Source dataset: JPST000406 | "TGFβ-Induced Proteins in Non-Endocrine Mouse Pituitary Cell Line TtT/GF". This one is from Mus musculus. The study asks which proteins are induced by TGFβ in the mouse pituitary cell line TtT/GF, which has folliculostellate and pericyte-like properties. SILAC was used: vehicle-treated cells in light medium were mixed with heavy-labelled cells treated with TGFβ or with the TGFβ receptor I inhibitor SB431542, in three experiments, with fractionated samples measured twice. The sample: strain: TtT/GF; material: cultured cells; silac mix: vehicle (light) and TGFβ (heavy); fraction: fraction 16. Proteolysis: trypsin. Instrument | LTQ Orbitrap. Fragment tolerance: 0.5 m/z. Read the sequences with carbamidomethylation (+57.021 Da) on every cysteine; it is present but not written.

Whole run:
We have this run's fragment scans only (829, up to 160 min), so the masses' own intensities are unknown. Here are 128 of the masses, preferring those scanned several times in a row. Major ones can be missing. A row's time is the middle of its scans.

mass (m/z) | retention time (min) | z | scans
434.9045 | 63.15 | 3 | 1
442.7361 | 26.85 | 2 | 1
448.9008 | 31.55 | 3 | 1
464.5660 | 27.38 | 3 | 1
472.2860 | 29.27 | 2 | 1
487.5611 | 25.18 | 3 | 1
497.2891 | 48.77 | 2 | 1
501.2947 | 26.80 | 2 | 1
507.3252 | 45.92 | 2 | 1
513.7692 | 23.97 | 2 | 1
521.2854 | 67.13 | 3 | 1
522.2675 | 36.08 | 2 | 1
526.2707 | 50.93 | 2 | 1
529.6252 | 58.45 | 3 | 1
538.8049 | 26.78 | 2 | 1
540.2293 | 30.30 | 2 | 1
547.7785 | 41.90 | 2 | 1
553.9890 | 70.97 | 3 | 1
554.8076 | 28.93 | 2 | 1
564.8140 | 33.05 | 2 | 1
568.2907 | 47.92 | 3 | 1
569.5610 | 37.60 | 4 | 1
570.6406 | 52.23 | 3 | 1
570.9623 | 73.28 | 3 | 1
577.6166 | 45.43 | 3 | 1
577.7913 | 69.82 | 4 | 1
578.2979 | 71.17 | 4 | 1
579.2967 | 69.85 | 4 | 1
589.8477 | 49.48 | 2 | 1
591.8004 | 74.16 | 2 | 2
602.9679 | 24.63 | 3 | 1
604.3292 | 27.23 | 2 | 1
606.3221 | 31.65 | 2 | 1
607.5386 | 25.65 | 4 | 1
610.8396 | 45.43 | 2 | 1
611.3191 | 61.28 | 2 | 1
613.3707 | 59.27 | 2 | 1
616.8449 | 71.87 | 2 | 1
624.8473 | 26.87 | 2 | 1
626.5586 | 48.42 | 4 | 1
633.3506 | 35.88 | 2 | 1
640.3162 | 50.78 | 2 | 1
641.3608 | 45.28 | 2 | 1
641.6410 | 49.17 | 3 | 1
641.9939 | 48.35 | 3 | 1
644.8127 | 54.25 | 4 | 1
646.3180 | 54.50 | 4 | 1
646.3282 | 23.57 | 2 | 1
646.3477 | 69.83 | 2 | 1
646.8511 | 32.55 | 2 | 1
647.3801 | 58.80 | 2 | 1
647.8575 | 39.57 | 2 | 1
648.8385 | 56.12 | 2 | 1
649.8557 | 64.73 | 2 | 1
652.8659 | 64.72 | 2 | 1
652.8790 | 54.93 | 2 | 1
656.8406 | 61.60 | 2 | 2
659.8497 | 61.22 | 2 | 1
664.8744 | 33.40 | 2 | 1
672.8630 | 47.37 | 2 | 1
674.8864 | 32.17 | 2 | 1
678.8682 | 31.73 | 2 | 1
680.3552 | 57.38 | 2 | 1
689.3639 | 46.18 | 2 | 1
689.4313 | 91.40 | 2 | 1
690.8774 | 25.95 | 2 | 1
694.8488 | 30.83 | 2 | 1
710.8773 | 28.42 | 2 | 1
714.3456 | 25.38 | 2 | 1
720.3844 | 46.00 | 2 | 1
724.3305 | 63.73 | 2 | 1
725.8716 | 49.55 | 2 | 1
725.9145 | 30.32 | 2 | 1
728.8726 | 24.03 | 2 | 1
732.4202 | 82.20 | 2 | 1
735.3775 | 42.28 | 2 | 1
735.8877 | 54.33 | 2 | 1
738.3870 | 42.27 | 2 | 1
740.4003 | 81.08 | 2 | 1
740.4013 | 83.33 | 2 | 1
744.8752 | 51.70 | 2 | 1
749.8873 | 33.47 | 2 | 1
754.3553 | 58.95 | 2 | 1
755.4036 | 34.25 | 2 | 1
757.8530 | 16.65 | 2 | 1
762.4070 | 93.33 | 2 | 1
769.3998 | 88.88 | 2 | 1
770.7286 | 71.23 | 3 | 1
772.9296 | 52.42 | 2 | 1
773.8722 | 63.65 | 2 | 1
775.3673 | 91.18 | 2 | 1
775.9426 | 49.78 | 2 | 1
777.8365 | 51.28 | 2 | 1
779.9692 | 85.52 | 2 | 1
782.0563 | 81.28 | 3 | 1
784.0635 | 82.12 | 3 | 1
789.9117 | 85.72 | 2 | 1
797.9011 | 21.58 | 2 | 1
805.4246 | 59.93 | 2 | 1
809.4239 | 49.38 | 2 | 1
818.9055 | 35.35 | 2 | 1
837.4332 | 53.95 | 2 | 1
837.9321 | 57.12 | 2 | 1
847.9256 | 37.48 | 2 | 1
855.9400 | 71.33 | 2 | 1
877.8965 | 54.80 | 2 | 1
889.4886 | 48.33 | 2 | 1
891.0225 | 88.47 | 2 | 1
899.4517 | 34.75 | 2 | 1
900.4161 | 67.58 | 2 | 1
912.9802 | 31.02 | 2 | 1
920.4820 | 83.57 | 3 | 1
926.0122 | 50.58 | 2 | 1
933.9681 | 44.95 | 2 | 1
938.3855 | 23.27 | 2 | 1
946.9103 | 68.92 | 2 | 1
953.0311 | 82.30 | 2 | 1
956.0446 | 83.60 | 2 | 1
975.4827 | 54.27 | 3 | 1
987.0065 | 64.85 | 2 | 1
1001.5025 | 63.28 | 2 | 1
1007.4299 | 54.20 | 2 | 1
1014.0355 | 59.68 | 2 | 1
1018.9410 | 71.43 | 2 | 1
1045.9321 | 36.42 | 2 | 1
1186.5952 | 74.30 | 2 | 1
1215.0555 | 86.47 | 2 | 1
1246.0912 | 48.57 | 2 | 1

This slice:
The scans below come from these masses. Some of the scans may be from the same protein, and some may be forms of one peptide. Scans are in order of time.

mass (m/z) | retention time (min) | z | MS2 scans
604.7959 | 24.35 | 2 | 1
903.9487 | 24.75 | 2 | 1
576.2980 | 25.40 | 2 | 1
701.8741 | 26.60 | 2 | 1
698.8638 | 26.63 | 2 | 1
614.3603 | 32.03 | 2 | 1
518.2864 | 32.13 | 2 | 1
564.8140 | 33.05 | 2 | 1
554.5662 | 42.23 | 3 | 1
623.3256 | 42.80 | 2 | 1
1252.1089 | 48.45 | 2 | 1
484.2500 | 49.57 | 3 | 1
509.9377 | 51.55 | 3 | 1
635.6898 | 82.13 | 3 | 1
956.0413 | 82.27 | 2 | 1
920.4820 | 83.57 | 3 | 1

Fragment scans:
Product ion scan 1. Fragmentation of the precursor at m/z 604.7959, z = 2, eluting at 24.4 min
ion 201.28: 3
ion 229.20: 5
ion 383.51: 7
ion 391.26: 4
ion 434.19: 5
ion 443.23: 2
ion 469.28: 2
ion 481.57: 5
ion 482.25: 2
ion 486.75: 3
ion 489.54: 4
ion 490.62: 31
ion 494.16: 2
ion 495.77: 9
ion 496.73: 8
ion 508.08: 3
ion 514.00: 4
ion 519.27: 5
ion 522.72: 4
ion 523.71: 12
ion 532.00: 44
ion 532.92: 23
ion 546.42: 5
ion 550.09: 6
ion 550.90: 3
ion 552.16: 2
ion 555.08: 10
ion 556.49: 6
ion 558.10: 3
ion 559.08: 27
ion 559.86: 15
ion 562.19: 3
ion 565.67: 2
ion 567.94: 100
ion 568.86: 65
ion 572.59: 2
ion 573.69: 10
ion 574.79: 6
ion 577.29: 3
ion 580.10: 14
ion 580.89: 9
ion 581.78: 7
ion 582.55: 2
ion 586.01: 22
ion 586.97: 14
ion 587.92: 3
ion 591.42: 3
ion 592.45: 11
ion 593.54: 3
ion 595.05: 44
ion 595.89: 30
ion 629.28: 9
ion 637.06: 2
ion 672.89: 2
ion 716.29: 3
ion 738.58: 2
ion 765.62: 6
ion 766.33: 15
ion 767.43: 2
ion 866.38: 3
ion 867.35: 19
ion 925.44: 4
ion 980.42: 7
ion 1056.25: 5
Candidate: VEITHCGQMK(+6.02) 99%
From: Protein argonaute-2 (Ago2, Q8CJG0)
Fragment matches: 490.62 (y8 2+), 867.35 (y7), 766.33 (y6), 555.08 (y9 2+), 629.28 (y5), 980.42 (y8), 229.20 (b2), 434.19 (y7 2+), 925.44 (b8), 562.19 (b5-H2O), 767.43 (y6 iso1), 469.28 (y4), 443.23 (b4)

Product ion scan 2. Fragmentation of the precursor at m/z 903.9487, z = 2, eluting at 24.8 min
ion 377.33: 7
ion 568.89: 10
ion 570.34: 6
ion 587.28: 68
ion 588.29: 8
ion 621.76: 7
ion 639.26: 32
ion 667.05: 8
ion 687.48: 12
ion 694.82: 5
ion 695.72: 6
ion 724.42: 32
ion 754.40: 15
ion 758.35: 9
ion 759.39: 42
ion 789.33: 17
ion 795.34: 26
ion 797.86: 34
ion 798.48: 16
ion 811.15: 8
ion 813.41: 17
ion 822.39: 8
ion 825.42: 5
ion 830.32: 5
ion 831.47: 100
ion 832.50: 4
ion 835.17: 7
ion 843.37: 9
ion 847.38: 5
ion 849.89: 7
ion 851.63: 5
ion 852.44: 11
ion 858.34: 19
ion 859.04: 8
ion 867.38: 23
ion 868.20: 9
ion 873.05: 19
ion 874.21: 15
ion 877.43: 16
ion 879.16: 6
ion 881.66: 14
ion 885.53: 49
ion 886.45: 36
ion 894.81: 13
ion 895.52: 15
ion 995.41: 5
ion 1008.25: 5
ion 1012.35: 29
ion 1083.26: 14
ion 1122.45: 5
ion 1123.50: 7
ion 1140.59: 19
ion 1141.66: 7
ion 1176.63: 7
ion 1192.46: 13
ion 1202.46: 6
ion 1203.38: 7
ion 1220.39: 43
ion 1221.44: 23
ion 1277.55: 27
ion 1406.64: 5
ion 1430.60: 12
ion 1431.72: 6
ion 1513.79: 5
Candidate: LVSTEHQCQHPLTTR 99%
From: Latent-transforming growth factor beta-binding protein 3 (Ltbp3, Q61810)
Fragment matches: 587.28 (y5), 1220.39 (b10), 797.86 (y13 2+), 639.26 (y10 2+ or a6), 724.42 (y6), 1012.35 (y8), 1277.55 (y10), 795.34 (b7), 1221.44 (b10 iso1), 1140.59 (y9), 754.40 (y12 2+), 1083.26 (b9), 894.81 (precursor-H2O 2+), 1192.46 (a10), 1430.60 (b12), 852.44 (y7), 667.05 (b6), 588.29 (y5 iso1), 377.33 (y3), 1141.66 (y9 iso1), 1203.38 (b10-NH3), 1123.50 (y9-NH3), 1431.72 (b12 iso1), 570.34 (y5-NH3), 1202.46 (b10-H2O), 1513.79 (b13-H2O), 847.38 (y14 2+), 995.41 (y8-NH3), 1122.45 (y9-H2O), 1406.64 (y11), 694.82 (y11-H2O 2+)

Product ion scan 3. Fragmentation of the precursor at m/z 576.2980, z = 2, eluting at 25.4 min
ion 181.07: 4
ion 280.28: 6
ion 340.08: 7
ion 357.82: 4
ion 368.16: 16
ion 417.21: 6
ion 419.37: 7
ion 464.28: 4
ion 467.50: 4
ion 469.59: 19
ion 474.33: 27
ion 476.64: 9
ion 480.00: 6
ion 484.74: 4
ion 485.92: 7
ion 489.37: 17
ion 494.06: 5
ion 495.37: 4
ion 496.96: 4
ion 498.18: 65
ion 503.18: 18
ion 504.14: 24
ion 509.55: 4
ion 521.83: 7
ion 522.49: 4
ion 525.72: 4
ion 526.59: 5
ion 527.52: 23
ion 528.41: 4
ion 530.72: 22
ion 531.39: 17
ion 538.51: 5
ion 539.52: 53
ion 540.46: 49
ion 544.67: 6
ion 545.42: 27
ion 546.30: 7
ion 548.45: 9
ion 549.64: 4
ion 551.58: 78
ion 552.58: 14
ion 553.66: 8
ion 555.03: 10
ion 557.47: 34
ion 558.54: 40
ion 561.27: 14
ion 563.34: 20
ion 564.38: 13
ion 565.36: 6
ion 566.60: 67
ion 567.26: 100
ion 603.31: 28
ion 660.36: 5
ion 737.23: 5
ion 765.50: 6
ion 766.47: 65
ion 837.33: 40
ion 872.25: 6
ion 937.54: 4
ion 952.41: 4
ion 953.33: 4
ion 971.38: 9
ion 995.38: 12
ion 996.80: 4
Candidate: GVGTAYEGHVR(+6.02) 99%
From: Serine/threonine-protein kinase MRCK alpha (Cdc42bpa, Q3UU96)
Fragment matches: 567.26 (precursor-H2O 2+), 498.18 (y9 2+), 766.47 (y6), 837.33 (y7), 603.31 (y5), 474.33 (y4), 489.37 (y9-H2O 2+), 531.39 (b6-H2O), 368.16 (b5-H2O), 995.38 (y9), 971.38 (b10), 419.37 (y7 2+), 872.25 (b9), 280.28 (y2), 417.21 (y3), 660.36 (b7-H2O), 181.07 (y1)

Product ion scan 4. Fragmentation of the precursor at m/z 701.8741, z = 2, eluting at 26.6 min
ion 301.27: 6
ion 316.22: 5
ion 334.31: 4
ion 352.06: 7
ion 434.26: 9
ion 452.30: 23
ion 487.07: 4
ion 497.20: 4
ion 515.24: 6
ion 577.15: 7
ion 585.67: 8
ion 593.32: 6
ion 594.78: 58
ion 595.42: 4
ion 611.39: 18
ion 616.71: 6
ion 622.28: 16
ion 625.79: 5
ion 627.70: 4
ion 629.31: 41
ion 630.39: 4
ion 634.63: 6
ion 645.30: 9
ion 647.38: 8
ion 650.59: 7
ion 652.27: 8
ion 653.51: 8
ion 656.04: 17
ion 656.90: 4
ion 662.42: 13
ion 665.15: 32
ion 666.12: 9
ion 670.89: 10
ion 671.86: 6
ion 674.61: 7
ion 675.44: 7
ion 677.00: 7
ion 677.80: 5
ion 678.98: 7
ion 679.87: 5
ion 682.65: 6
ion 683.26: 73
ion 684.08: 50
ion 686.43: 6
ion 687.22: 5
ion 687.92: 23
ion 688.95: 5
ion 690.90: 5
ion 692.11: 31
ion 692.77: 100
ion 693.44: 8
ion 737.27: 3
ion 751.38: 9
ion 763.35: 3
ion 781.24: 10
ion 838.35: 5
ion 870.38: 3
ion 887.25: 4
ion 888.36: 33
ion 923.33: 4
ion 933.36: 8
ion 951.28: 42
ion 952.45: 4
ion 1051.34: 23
Candidate: LTHYHEGLPTTK(+6.02) 99%
From: Procollagen-lysine,2-oxoglutarate 5-dioxygenase 1 (Plod1, Q9R0E2)
Fragment matches: 692.77 (precursor-H2O 2+), 594.78 (y10 2+), 951.28 (b8), 888.36 (y8), 452.30 (y4), 1051.34 (y9), 622.28 (y6), 781.24 (b6), 434.26 (y4-H2O), 751.38 (y7), 645.30 (y11 2+), 652.27 (b5), 933.36 (b8-H2O), 352.06 (b3), 515.24 (b4), 838.35 (b7), 487.07 (a4), 497.20 (b4-H2O), 952.45 (b8 iso1), 763.35 (b6-H2O), 870.38 (y8-H2O)

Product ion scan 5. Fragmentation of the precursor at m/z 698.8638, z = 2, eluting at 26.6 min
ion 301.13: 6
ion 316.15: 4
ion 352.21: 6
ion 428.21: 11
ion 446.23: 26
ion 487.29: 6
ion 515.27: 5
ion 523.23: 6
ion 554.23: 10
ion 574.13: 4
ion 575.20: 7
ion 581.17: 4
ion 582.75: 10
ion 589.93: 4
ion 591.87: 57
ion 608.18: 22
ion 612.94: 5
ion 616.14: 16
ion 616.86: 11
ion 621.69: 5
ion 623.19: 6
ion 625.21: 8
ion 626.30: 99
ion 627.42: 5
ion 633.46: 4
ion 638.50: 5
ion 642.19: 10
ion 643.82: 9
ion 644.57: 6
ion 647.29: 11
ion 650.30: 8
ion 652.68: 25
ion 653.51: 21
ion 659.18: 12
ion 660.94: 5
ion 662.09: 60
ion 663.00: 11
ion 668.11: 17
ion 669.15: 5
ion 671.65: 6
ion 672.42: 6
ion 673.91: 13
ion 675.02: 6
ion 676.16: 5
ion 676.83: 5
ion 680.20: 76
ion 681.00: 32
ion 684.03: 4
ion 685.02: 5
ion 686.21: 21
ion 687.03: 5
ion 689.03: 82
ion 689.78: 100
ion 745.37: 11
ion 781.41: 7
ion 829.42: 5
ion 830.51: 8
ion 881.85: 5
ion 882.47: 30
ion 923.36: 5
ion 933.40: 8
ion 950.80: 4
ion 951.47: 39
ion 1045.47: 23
Compared with scan 4, this peptide measures about 6.02 Da lighter. The peaks in common include that scan's b3, b4, b6 and b8. Shifted by that mass, divided by the ion's charge: scan 4's y4 to 446.23, y7 to 745.37, y8 to 882.47, y9 to 1045.47, y10 2+ to 591.87.
Candidate: LTHYHEGLPTTK 99%
From: Procollagen-lysine,2-oxoglutarate 5-dioxygenase 1 (Plod1, Q9R0E2)
Fragment matches: 689.78 (precursor-H2O 2+), 626.30 (b11 2+), 591.87 (y10 2+), 951.47 (b8), 882.47 (y8), 446.23 (y4), 1045.47 (y9), 428.21 (y4-H2O), 745.37 (y7), 582.75 (y10-H2O 2+), 933.40 (b8-H2O), 781.41 (b6), 352.21 (b3), 523.23 (y9 2+), 487.29 (a4), 515.27 (b4)

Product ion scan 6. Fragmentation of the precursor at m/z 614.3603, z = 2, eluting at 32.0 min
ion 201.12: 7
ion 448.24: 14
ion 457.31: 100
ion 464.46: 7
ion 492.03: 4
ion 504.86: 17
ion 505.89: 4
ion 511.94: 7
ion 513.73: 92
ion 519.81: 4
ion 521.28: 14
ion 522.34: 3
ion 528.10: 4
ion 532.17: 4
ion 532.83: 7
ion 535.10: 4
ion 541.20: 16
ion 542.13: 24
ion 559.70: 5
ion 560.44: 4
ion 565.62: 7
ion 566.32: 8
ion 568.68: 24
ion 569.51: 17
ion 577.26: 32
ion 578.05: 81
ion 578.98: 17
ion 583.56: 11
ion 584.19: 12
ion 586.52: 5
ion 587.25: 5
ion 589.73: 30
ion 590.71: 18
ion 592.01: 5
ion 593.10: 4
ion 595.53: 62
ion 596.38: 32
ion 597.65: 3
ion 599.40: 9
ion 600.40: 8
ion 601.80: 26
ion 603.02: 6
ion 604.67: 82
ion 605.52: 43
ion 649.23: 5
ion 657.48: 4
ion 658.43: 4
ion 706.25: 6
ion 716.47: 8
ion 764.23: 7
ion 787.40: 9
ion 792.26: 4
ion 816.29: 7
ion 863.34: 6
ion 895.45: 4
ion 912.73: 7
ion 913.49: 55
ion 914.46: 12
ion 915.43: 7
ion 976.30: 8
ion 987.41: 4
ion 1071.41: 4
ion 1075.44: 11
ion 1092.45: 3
Candidate: ALQQAHDVLVK(+6.02) 99%
From: DENN domain-containing protein 4C (Dennd4c, A6H8H2)
Fragment matches: 1075.44 (b10), 787.40 (y7), 716.47 (y6), 464.46 (y4), 764.23 (b7), 863.34 (b8), 649.23 (b6)

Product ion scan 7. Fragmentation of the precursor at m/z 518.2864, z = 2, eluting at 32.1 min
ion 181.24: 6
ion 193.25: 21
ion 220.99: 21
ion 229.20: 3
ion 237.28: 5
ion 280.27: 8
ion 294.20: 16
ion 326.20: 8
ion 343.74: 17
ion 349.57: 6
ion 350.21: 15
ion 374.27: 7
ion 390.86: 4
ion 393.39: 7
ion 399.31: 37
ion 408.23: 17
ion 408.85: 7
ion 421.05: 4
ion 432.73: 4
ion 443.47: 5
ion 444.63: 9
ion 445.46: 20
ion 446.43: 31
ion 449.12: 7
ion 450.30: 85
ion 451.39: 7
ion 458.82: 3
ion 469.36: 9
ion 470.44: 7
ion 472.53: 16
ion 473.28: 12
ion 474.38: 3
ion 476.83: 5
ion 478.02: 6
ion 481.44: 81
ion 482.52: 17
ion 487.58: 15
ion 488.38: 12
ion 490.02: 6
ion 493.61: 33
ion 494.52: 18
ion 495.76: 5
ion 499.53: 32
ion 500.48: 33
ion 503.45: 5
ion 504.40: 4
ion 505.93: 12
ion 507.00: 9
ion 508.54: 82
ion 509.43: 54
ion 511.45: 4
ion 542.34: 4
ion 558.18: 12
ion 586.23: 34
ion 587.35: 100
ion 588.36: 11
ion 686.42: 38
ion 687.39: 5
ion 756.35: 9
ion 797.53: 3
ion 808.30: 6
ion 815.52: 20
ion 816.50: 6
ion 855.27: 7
Candidate: GYEVHGIVR(+6.02) 99%
From: GDP-mannose 4,6 dehydratase (Gmds, Q8K0C9)
Fragment matches: 587.35 (y5), 450.30 (y4), 686.42 (y6), 586.23 (b5), 220.99 (b2), 815.52 (y7), 343.74 (y6 2+), 408.23 (y7 2+), 294.20 (y5 2+), 350.21 (b3), 588.36 (y5 iso1), 756.35 (b7), 280.27 (y2), 451.39 (y4 iso1), 393.39 (y3), 449.12 (b4), 181.24 (y1), 816.50 (y7 iso1), 687.39 (y6 iso1), 797.53 (y7-H2O)

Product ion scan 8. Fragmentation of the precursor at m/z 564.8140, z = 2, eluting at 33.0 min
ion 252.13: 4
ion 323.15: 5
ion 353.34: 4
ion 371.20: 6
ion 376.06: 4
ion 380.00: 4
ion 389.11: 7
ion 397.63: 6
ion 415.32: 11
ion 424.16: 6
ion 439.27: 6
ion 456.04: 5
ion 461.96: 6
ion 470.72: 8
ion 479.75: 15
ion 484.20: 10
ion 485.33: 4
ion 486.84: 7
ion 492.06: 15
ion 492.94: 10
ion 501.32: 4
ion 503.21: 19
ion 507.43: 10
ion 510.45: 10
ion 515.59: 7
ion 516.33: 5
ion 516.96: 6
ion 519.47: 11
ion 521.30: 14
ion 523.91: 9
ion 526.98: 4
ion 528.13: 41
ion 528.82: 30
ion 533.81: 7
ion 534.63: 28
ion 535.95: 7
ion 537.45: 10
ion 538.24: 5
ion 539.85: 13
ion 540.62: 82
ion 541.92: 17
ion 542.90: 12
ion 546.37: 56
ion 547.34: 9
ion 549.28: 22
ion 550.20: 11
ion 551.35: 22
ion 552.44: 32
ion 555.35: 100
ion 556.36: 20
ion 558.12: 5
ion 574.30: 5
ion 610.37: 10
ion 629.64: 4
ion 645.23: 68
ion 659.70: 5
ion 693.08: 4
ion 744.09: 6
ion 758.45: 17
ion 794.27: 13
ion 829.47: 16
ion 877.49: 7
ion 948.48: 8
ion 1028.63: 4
Candidate: GLEALAANHAR(+6.02) 99%
From: Tyrosine--tRNA ligase, mitochondrial (Yars2, Q8BYL4)
Fragment matches: 555.35 (b6), 645.23 (y6), 556.36 (b6 iso1), 503.21 (y4), 758.45 (y7), 829.47 (y8), 479.75 (y9 2+), 415.32 (y8 2+), 484.20 (b5), 948.48 (b10), 389.11 (y3), 877.49 (b9), 574.30 (y5), 323.15 (y6 2+), 252.13 (y2)

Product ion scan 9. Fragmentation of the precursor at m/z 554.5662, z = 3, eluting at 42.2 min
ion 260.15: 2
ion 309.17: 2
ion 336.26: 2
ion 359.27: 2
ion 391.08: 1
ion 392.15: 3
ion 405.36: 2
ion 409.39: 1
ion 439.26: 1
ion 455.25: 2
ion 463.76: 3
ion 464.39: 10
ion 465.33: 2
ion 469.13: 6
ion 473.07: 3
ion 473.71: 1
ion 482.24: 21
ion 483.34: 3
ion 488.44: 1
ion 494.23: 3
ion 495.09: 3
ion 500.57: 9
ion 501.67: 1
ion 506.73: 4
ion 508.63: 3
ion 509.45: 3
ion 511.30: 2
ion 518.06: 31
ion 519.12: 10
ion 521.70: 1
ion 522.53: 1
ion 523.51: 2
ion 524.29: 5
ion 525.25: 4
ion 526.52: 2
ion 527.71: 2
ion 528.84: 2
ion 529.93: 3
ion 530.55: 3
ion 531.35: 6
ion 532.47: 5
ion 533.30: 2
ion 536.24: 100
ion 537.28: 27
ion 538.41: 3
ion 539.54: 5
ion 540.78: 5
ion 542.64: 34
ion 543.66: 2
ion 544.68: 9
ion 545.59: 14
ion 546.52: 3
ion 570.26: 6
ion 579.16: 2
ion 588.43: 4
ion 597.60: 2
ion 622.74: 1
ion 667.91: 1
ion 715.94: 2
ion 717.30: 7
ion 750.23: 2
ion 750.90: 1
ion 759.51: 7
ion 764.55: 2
Candidate: GSSWHETCFTCQR(+6.02) 99%
From: Four and a half LIM domains protein 2 (Fhl2, O70433)
Fragment matches: 545.59 (y8-H2O 2+ or y8-NH3 2+), 464.39 (b8-H2O 2+), 500.57 (y11-H2O 3+), 717.30 (y5), 759.51 (y11 2+), 570.26 (y4), 469.13 (y3)

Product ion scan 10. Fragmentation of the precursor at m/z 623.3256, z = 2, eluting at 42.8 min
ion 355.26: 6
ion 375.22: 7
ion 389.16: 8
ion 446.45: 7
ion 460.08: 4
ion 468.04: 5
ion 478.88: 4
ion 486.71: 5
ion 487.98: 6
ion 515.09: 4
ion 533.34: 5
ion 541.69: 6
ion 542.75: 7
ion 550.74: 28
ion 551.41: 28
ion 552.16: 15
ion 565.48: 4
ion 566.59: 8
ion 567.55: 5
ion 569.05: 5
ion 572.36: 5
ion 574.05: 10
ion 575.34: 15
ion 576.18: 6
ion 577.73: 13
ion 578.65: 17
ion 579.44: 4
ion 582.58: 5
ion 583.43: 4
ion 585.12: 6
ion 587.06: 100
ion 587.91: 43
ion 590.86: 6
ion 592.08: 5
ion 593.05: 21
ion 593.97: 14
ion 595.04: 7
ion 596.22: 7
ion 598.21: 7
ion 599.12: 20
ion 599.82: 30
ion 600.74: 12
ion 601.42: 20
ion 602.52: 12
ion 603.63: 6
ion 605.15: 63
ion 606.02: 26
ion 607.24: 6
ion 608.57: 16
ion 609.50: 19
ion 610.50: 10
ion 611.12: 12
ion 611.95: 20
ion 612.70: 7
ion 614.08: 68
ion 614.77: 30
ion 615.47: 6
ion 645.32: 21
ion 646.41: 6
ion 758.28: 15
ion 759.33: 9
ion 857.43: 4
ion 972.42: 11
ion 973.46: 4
Candidate: LCDVLAQAGHR(+6.02) 99%
From: Sulfite oxidase, mitochondrial (Suox, Q8R086)
Fragment matches: 614.08 (precursor-H2O 2+), 645.32 (y6), 601.42 (b5), 758.28 (y7), 972.42 (y9), 574.05 (y5), 759.33 (y7 iso1), 389.16 (b3), 375.22 (y3), 646.41 (y6 iso1), 857.43 (y8), 973.46 (y9 iso1)

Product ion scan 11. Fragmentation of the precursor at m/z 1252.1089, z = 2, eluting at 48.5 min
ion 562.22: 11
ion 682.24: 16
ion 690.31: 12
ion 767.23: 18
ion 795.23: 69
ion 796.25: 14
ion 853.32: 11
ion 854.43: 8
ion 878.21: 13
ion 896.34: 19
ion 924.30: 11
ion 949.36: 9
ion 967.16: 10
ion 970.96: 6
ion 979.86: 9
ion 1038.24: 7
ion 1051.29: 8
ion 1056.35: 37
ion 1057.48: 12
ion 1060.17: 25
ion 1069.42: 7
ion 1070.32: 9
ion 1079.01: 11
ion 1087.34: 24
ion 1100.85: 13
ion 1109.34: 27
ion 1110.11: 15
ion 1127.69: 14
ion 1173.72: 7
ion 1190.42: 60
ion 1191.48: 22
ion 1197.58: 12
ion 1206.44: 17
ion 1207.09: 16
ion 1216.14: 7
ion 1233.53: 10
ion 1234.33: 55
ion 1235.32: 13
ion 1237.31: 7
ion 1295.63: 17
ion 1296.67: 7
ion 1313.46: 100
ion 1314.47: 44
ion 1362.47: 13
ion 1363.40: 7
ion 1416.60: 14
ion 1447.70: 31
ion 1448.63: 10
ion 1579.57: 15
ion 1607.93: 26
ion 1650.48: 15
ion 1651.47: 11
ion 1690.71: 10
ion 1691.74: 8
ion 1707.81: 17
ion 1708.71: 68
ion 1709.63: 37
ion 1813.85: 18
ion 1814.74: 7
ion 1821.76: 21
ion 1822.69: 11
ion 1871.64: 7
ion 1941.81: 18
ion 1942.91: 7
Candidate: VGEVCHITCK(+6.02)PEYAYGAAGSPPK(+6.02) 99%
From: Peptidyl-prolyl cis-trans isomerase FKBP4 (Fkbp4, P30416)
Fragment matches: 1313.46 (y13), 795.23 (b7), 1708.71 (y16), 1190.42 (b10), 1314.47 (y13 iso1), 1709.63 (y16 iso1), 1056.35 (b9), 1447.70 (y14), 1109.34 (y20 2+), 1060.17 (y19 2+), 1087.34 (y11), 1191.48 (b10 iso1), 1821.76 (y17), 896.34 (b8), 1813.85 (b15), 767.23 (a7), 1941.81 (b17), 1295.63 (y13-H2O), 682.24 (b6), 1579.57 (b13), 1416.60 (b12), 796.25 (b7 iso1), 1057.48 (b9 iso1), 690.31 (y8), 924.30 (y10), 853.32 (y9), 1822.69 (y17 iso1), 1079.01 (b20 2+), 562.22 (y6), 1448.63 (y14 iso1), 1690.71 (y16-H2O), 979.86 (y18 2+), 854.43 (y9 iso1), 1038.24 (b9-H2O), 1814.74 (b15 iso1), 1942.91 (b17 iso1), 1296.67 (y13-H2O iso1), 1069.42 (y11-H2O), 970.96 (y18-H2O 2+)

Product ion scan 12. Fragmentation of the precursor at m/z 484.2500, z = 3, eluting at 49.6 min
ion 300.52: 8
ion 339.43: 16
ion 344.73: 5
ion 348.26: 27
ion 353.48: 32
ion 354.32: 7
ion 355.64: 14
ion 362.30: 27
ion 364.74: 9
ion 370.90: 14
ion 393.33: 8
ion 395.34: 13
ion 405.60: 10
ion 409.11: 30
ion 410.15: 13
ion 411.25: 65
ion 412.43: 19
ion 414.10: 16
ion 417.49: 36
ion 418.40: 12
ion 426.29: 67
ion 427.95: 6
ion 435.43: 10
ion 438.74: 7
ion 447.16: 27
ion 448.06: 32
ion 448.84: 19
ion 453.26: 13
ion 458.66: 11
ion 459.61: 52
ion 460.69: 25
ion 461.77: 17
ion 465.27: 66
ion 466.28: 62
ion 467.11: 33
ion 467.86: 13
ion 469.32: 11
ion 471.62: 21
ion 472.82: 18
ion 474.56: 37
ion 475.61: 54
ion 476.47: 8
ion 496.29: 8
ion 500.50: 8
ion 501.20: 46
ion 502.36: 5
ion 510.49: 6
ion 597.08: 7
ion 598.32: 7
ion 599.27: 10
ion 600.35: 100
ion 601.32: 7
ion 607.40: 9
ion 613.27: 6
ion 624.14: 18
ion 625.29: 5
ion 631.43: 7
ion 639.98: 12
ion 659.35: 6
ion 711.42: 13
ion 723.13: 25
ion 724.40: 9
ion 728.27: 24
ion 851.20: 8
Candidate: GDSHLNVQVSNFK(+6.02) 99%
From: Protein LYRIC (Mtdh, Q80WJ7)
Fragment matches: 600.35 (y5), 426.29 (b8 2+), 465.27 (y12 3+), 475.61 (b9 2+), 501.20 (y4), 362.30 (b7 2+), 728.27 (y6), 471.62 (y8 2+), 624.14 (b6), 414.10 (y3), 639.98 (y11 2+), 364.74 (y6 2+), 851.20 (b8), 300.52 (y5 2+), 601.32 (y5 iso1), 625.29 (b6 iso1), 502.36 (y4 iso1)

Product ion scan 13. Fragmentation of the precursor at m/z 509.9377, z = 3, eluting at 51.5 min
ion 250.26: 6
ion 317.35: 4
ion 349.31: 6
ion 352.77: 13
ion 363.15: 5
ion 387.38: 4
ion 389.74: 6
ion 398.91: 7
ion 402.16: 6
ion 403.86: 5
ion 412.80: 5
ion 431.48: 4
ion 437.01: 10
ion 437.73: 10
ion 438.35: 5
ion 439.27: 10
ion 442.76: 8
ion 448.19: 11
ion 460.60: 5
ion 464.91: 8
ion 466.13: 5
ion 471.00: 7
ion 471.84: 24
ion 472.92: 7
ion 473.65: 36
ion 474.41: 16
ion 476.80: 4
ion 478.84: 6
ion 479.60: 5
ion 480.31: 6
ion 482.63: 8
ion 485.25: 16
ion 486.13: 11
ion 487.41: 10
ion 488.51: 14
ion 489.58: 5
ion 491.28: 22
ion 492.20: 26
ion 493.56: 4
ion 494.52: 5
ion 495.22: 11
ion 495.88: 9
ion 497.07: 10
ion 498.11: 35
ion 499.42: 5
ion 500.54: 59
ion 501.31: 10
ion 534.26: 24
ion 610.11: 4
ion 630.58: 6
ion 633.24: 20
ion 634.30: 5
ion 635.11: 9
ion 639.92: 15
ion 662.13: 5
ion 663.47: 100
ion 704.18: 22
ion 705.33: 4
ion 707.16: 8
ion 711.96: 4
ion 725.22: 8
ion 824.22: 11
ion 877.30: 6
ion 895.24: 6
Candidate: DSGGSHALVAVFHPK(+6.02) 99%
From: Cd155 (Pvr, Q91WP1)
Fragment matches: 663.47 (y13 2+), 498.11 (b11 2+), 471.84 (y14 3+), 534.26 (y4), 704.18 (y6), 633.24 (y5), 639.92 (b13 2+), 352.77 (y6 2+), 824.22 (b9), 448.19 (b10 2+), 439.27 (b10-H2O 2+), 635.11 (y12 2+), 725.22 (b8), 895.24 (b10), 402.16 (y7 2+), 412.80 (b9 2+), 634.30 (y5 iso1), 363.15 (b8 2+), 705.33 (y6 iso1)

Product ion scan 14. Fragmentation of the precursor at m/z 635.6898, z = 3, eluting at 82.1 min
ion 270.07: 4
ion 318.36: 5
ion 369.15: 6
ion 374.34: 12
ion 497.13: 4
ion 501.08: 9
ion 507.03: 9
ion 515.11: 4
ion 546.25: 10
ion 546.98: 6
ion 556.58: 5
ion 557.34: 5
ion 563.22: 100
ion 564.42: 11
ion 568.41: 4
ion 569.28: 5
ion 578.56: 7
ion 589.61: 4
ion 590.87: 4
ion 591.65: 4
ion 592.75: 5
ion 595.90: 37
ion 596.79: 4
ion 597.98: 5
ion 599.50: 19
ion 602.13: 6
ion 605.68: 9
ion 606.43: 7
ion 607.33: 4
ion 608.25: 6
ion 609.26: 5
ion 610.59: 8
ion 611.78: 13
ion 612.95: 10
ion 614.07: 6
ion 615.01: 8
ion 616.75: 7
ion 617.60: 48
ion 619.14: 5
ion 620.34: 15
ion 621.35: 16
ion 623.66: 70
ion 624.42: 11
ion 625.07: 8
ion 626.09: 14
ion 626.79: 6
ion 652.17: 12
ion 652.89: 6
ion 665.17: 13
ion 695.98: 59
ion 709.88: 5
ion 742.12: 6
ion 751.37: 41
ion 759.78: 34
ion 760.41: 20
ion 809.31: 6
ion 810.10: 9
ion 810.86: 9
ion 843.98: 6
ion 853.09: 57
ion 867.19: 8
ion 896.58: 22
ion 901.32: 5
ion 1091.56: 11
Candidate: ISSVQSIVPALEIANAHR 99%
From: 60 kDa heat shock protein, mitochondrial (Hspd1, P63038)
Fragment matches: 695.98 (y13 2+), 853.09 (y16 2+), 595.90 (y11 2+), 759.78 (y14 2+), 896.58 (y17 2+), 652.17 (y12 2+), 1091.56 (y10), 546.25 (y10 2+), 507.03 (y14 3+), 369.15 (b4-H2O), 568.41 (y5), 515.11 (b5), 270.07 (b3-H2O)

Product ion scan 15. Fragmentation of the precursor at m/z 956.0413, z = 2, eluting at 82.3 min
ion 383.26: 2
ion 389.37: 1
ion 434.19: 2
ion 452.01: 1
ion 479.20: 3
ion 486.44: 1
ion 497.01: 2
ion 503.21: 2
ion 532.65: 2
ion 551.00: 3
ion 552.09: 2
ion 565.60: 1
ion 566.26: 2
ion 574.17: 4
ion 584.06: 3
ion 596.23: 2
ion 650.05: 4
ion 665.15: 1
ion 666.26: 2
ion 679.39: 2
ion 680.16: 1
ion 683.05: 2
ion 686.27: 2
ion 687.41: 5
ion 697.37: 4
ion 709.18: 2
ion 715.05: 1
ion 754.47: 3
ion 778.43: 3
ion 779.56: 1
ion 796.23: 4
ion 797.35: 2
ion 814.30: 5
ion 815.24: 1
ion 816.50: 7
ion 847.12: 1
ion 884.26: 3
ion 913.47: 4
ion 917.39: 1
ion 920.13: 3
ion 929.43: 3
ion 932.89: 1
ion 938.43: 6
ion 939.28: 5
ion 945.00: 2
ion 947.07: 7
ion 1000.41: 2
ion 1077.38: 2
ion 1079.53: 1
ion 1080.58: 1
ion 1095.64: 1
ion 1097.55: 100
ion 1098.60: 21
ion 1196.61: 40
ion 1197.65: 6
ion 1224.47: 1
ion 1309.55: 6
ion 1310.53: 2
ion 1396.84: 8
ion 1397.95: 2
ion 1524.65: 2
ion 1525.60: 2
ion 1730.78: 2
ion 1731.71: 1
Candidate: ISSVQSIVPALEIANAHR(+6.02) 99%
From: 60 kDa heat shock protein, mitochondrial (Hspd1, P63038)
Fragment matches: 1097.55 (y10), 1196.61 (y11), 1098.60 (y10 iso1), 1396.84 (y13), 816.50 (y7), 947.07 (precursor-H2O 2+), 1197.65 (y11 iso1), 1309.55 (y12), 814.30 (b8), 697.37 (b7-H2O), 796.23 (b8-H2O), 929.43 (y8), 584.06 (b6-H2O), 1524.65 (y14), 1730.78 (b17), 503.21 (y4), 1525.60 (y14 iso1), 1310.53 (y12 iso1), 1397.95 (y13 iso1), 1731.71 (b17 iso1), 815.24 (b8 iso1)

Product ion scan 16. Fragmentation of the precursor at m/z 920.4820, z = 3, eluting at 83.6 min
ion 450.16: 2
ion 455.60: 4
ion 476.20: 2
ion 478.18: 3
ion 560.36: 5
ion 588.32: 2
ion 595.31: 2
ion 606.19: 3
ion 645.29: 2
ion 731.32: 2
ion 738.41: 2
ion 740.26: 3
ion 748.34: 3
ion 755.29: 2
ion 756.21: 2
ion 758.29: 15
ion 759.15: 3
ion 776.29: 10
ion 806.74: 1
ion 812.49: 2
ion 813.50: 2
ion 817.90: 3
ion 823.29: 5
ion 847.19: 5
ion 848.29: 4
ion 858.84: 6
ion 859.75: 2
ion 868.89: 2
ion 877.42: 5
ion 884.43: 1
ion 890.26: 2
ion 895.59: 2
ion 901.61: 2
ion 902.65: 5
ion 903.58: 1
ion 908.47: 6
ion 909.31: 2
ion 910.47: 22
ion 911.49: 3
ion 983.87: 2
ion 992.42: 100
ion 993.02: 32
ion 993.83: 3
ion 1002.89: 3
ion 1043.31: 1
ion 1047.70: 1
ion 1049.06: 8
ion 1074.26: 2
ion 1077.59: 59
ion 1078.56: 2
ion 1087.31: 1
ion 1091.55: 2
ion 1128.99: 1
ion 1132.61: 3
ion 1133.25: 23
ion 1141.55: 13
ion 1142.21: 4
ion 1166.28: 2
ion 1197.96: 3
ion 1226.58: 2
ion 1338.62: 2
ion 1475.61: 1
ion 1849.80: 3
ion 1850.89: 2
Candidate: GYSGLQGLPGLAGLHGDQGAPGPVGPAGPR(+6.02) 99%
From: Collagen alpha-2(I) chain (Col1a2, Q01149)
Fragment matches: 992.42 (y22 2+), 1077.59 (y24 2+), 910.47 (y10), 758.29 (b8-H2O), 1141.55 (y25 2+), 776.29 (b8), 1049.06 (y23 2+), 858.84 (y19 2+), 847.19 (y28 3+), 823.29 (y18 2+), 560.36 (y6), 478.18 (b5), 606.19 (b6), 748.34 (a8), 911.49 (y10 iso1), 759.15 (b8-H2O iso1), 1849.80 (b20), 1197.96 (y26 2+), 1132.61 (y25-H2O 2+), 645.29 (b7-H2O), 588.32 (b6-H2O), 756.21 (y8), 813.50 (y9), 1091.55 (b24-H2O 2+), 1850.89 (b20 iso1), 1338.62 (y15)

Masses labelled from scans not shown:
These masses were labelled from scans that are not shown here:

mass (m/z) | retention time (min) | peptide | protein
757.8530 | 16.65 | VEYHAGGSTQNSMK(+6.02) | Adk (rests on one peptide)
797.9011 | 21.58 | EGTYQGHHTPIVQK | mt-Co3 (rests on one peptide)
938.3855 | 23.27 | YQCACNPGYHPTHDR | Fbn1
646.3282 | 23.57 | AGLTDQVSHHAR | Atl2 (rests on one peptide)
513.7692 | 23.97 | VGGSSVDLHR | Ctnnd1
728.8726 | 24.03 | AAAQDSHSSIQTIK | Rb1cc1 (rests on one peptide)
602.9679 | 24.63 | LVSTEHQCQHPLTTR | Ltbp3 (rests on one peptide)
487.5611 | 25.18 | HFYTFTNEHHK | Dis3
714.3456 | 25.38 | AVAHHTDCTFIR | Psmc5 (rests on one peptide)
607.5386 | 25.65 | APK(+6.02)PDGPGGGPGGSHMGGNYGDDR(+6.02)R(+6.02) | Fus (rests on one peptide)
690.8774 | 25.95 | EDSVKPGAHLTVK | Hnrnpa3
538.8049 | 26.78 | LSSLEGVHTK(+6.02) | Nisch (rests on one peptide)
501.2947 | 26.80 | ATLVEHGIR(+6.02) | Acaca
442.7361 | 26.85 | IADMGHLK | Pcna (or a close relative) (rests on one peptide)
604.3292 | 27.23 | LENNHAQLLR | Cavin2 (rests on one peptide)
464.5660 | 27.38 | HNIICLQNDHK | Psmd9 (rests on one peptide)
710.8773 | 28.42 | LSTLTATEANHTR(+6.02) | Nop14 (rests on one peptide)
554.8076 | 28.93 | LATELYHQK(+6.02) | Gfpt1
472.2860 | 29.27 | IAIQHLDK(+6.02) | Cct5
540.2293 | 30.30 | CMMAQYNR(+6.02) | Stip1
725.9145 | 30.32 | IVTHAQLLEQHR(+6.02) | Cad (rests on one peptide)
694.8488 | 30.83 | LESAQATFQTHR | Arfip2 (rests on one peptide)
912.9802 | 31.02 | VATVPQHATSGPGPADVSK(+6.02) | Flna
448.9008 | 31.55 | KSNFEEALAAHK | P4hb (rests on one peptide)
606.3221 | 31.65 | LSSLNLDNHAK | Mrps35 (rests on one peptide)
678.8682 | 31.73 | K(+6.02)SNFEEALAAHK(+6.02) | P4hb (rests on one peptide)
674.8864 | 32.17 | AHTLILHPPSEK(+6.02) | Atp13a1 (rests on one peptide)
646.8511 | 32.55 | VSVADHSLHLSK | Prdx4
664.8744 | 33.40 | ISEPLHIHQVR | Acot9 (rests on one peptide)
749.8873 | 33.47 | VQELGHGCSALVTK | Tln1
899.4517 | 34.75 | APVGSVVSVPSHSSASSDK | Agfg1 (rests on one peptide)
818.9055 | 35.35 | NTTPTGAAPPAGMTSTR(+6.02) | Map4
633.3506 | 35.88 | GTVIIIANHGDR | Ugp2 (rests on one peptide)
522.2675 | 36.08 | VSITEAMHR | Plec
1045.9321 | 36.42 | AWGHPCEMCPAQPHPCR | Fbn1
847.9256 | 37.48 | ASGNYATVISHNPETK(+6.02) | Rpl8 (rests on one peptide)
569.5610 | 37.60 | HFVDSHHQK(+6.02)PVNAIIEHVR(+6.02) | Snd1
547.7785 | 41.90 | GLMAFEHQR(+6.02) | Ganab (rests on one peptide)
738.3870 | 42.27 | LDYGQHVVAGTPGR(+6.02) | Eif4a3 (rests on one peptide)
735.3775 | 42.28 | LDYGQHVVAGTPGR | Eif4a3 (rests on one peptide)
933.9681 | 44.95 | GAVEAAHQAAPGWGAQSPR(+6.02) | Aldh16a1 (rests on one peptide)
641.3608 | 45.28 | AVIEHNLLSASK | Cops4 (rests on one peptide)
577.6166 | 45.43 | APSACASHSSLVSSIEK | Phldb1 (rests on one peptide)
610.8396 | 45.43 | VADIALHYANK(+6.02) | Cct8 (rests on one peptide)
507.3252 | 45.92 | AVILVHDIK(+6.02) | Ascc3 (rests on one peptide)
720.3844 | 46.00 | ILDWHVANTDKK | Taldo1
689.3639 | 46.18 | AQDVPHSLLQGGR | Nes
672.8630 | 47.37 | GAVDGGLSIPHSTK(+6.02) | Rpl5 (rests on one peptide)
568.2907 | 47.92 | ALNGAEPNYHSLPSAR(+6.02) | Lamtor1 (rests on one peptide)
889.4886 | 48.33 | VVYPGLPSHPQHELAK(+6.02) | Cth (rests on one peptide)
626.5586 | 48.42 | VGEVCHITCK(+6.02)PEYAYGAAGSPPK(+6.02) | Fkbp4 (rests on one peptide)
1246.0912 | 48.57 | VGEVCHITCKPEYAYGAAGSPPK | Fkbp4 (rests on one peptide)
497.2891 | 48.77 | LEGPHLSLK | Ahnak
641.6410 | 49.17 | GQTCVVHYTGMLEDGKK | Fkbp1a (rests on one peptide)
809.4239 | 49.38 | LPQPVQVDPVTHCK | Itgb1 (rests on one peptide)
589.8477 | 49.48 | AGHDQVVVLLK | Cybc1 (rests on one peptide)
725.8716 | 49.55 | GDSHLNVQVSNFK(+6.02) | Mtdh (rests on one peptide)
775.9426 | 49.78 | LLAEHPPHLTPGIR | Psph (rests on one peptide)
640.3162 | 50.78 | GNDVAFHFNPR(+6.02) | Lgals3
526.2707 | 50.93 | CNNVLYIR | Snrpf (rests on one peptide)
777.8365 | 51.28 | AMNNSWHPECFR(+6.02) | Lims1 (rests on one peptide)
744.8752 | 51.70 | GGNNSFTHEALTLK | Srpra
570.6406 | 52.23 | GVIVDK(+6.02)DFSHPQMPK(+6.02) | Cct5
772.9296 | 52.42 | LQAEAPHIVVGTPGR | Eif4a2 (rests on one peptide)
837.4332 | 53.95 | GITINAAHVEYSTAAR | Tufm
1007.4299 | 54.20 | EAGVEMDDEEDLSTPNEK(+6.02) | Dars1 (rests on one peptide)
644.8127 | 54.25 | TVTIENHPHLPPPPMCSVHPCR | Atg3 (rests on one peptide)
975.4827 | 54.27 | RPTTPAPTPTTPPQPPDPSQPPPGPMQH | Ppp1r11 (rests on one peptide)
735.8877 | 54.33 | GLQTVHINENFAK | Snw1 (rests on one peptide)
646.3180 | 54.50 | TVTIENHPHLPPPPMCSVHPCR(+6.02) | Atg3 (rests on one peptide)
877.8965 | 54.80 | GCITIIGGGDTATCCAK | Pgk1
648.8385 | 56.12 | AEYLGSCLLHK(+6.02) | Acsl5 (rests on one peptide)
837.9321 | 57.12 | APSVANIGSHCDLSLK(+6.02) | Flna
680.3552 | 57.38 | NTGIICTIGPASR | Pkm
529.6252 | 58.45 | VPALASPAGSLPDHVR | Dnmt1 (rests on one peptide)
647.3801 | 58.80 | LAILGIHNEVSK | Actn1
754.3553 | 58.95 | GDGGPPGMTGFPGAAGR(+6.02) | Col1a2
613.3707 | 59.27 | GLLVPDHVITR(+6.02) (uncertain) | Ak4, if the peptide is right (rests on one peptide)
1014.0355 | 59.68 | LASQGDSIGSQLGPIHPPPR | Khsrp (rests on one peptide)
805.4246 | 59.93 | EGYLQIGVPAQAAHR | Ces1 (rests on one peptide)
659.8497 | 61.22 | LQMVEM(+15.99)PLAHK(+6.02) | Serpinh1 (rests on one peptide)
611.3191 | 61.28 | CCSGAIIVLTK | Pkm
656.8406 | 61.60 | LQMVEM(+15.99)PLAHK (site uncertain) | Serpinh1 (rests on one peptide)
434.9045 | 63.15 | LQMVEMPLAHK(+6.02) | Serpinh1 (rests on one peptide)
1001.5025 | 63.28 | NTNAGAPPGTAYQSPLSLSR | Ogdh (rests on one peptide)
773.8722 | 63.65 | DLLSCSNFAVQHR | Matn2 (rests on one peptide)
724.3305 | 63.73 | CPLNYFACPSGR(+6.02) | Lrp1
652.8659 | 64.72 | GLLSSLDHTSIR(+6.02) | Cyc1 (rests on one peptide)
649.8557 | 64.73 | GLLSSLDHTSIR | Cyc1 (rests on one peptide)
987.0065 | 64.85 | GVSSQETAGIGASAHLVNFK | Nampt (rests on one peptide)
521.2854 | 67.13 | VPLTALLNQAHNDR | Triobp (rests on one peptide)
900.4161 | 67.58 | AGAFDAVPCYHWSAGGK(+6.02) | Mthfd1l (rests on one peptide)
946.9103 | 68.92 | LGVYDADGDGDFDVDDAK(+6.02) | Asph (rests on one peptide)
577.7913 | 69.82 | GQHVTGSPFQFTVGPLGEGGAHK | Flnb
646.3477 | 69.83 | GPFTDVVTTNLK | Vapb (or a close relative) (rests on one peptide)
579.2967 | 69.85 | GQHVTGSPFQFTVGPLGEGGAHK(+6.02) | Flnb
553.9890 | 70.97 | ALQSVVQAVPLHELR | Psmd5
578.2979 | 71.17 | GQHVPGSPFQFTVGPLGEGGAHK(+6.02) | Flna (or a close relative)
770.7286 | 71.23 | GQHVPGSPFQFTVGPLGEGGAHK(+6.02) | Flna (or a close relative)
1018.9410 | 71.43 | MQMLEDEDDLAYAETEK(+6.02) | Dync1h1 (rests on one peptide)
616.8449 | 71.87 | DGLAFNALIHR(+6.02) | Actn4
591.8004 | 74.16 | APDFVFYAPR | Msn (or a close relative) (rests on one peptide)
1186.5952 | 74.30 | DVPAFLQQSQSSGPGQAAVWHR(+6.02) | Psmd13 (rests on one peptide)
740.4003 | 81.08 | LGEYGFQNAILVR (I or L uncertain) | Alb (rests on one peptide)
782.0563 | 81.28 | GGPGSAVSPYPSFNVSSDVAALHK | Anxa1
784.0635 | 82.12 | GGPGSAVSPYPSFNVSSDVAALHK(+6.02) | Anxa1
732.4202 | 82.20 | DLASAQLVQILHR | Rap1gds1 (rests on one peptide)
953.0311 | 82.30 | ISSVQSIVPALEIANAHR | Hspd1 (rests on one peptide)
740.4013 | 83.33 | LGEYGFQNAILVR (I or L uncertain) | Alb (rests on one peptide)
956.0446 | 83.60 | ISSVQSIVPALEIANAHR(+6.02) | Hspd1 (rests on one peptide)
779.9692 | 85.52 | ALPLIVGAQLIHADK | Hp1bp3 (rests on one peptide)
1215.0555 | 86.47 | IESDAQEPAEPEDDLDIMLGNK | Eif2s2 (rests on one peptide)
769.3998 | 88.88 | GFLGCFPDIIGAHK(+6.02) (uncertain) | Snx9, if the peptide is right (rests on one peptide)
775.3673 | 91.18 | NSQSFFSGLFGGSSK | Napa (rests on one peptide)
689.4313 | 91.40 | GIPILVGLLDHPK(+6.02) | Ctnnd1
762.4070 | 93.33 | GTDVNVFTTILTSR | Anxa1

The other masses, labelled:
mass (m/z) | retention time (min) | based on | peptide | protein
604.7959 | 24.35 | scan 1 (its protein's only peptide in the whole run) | VEITHCGQMK(+6.02) | Ago2 (rests on one peptide)
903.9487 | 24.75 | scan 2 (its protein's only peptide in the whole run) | LVSTEHQCQHPLTTR | Ltbp3 (rests on one peptide)
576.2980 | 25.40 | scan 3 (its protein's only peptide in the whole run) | GVGTAYEGHVR(+6.02) | Cdc42bpa (rests on one peptide)
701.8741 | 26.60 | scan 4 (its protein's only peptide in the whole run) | LTHYHEGLPTTK(+6.02) | Plod1 (rests on one peptide)
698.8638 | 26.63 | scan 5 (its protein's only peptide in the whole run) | LTHYHEGLPTTK | Plod1 (rests on one peptide)
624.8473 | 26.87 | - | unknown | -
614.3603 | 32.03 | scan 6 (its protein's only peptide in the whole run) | ALQQAHDVLVK(+6.02) | Dennd4c (rests on one peptide)
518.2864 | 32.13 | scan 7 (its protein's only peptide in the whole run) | GYEVHGIVR(+6.02) | Gmds (rests on one peptide)
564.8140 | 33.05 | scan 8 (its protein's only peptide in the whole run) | GLEALAANHAR(+6.02) | Yars2 (rests on one peptide)
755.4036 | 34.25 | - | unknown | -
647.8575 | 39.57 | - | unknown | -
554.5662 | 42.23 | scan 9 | GSSWHETCFTCQR(+6.02) | Fhl2
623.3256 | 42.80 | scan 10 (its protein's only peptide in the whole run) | LCDVLAQAGHR(+6.02) | Suox (rests on one peptide)
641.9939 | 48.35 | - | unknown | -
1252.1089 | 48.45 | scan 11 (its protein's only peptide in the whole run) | VGEVCHITCK(+6.02)PEYAYGAAGSPPK(+6.02) | Fkbp4 (rests on one peptide)
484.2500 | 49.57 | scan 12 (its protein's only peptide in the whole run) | GDSHLNVQVSNFK(+6.02) | Mtdh (rests on one peptide)
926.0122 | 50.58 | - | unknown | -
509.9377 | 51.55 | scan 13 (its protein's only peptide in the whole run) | DSGGSHALVAVFHPK(+6.02) | Pvr (rests on one peptide)
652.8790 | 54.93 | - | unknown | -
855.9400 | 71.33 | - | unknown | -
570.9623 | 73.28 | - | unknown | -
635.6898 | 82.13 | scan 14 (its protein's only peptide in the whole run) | ISSVQSIVPALEIANAHR | Hspd1 (rests on one peptide)
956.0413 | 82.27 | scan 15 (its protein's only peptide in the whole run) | ISSVQSIVPALEIANAHR(+6.02) | Hspd1 (rests on one peptide)
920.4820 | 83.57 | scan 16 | GYSGLQGLPGLAGLHGDQGAPGPVGPAGPR(+6.02) | Col1a2
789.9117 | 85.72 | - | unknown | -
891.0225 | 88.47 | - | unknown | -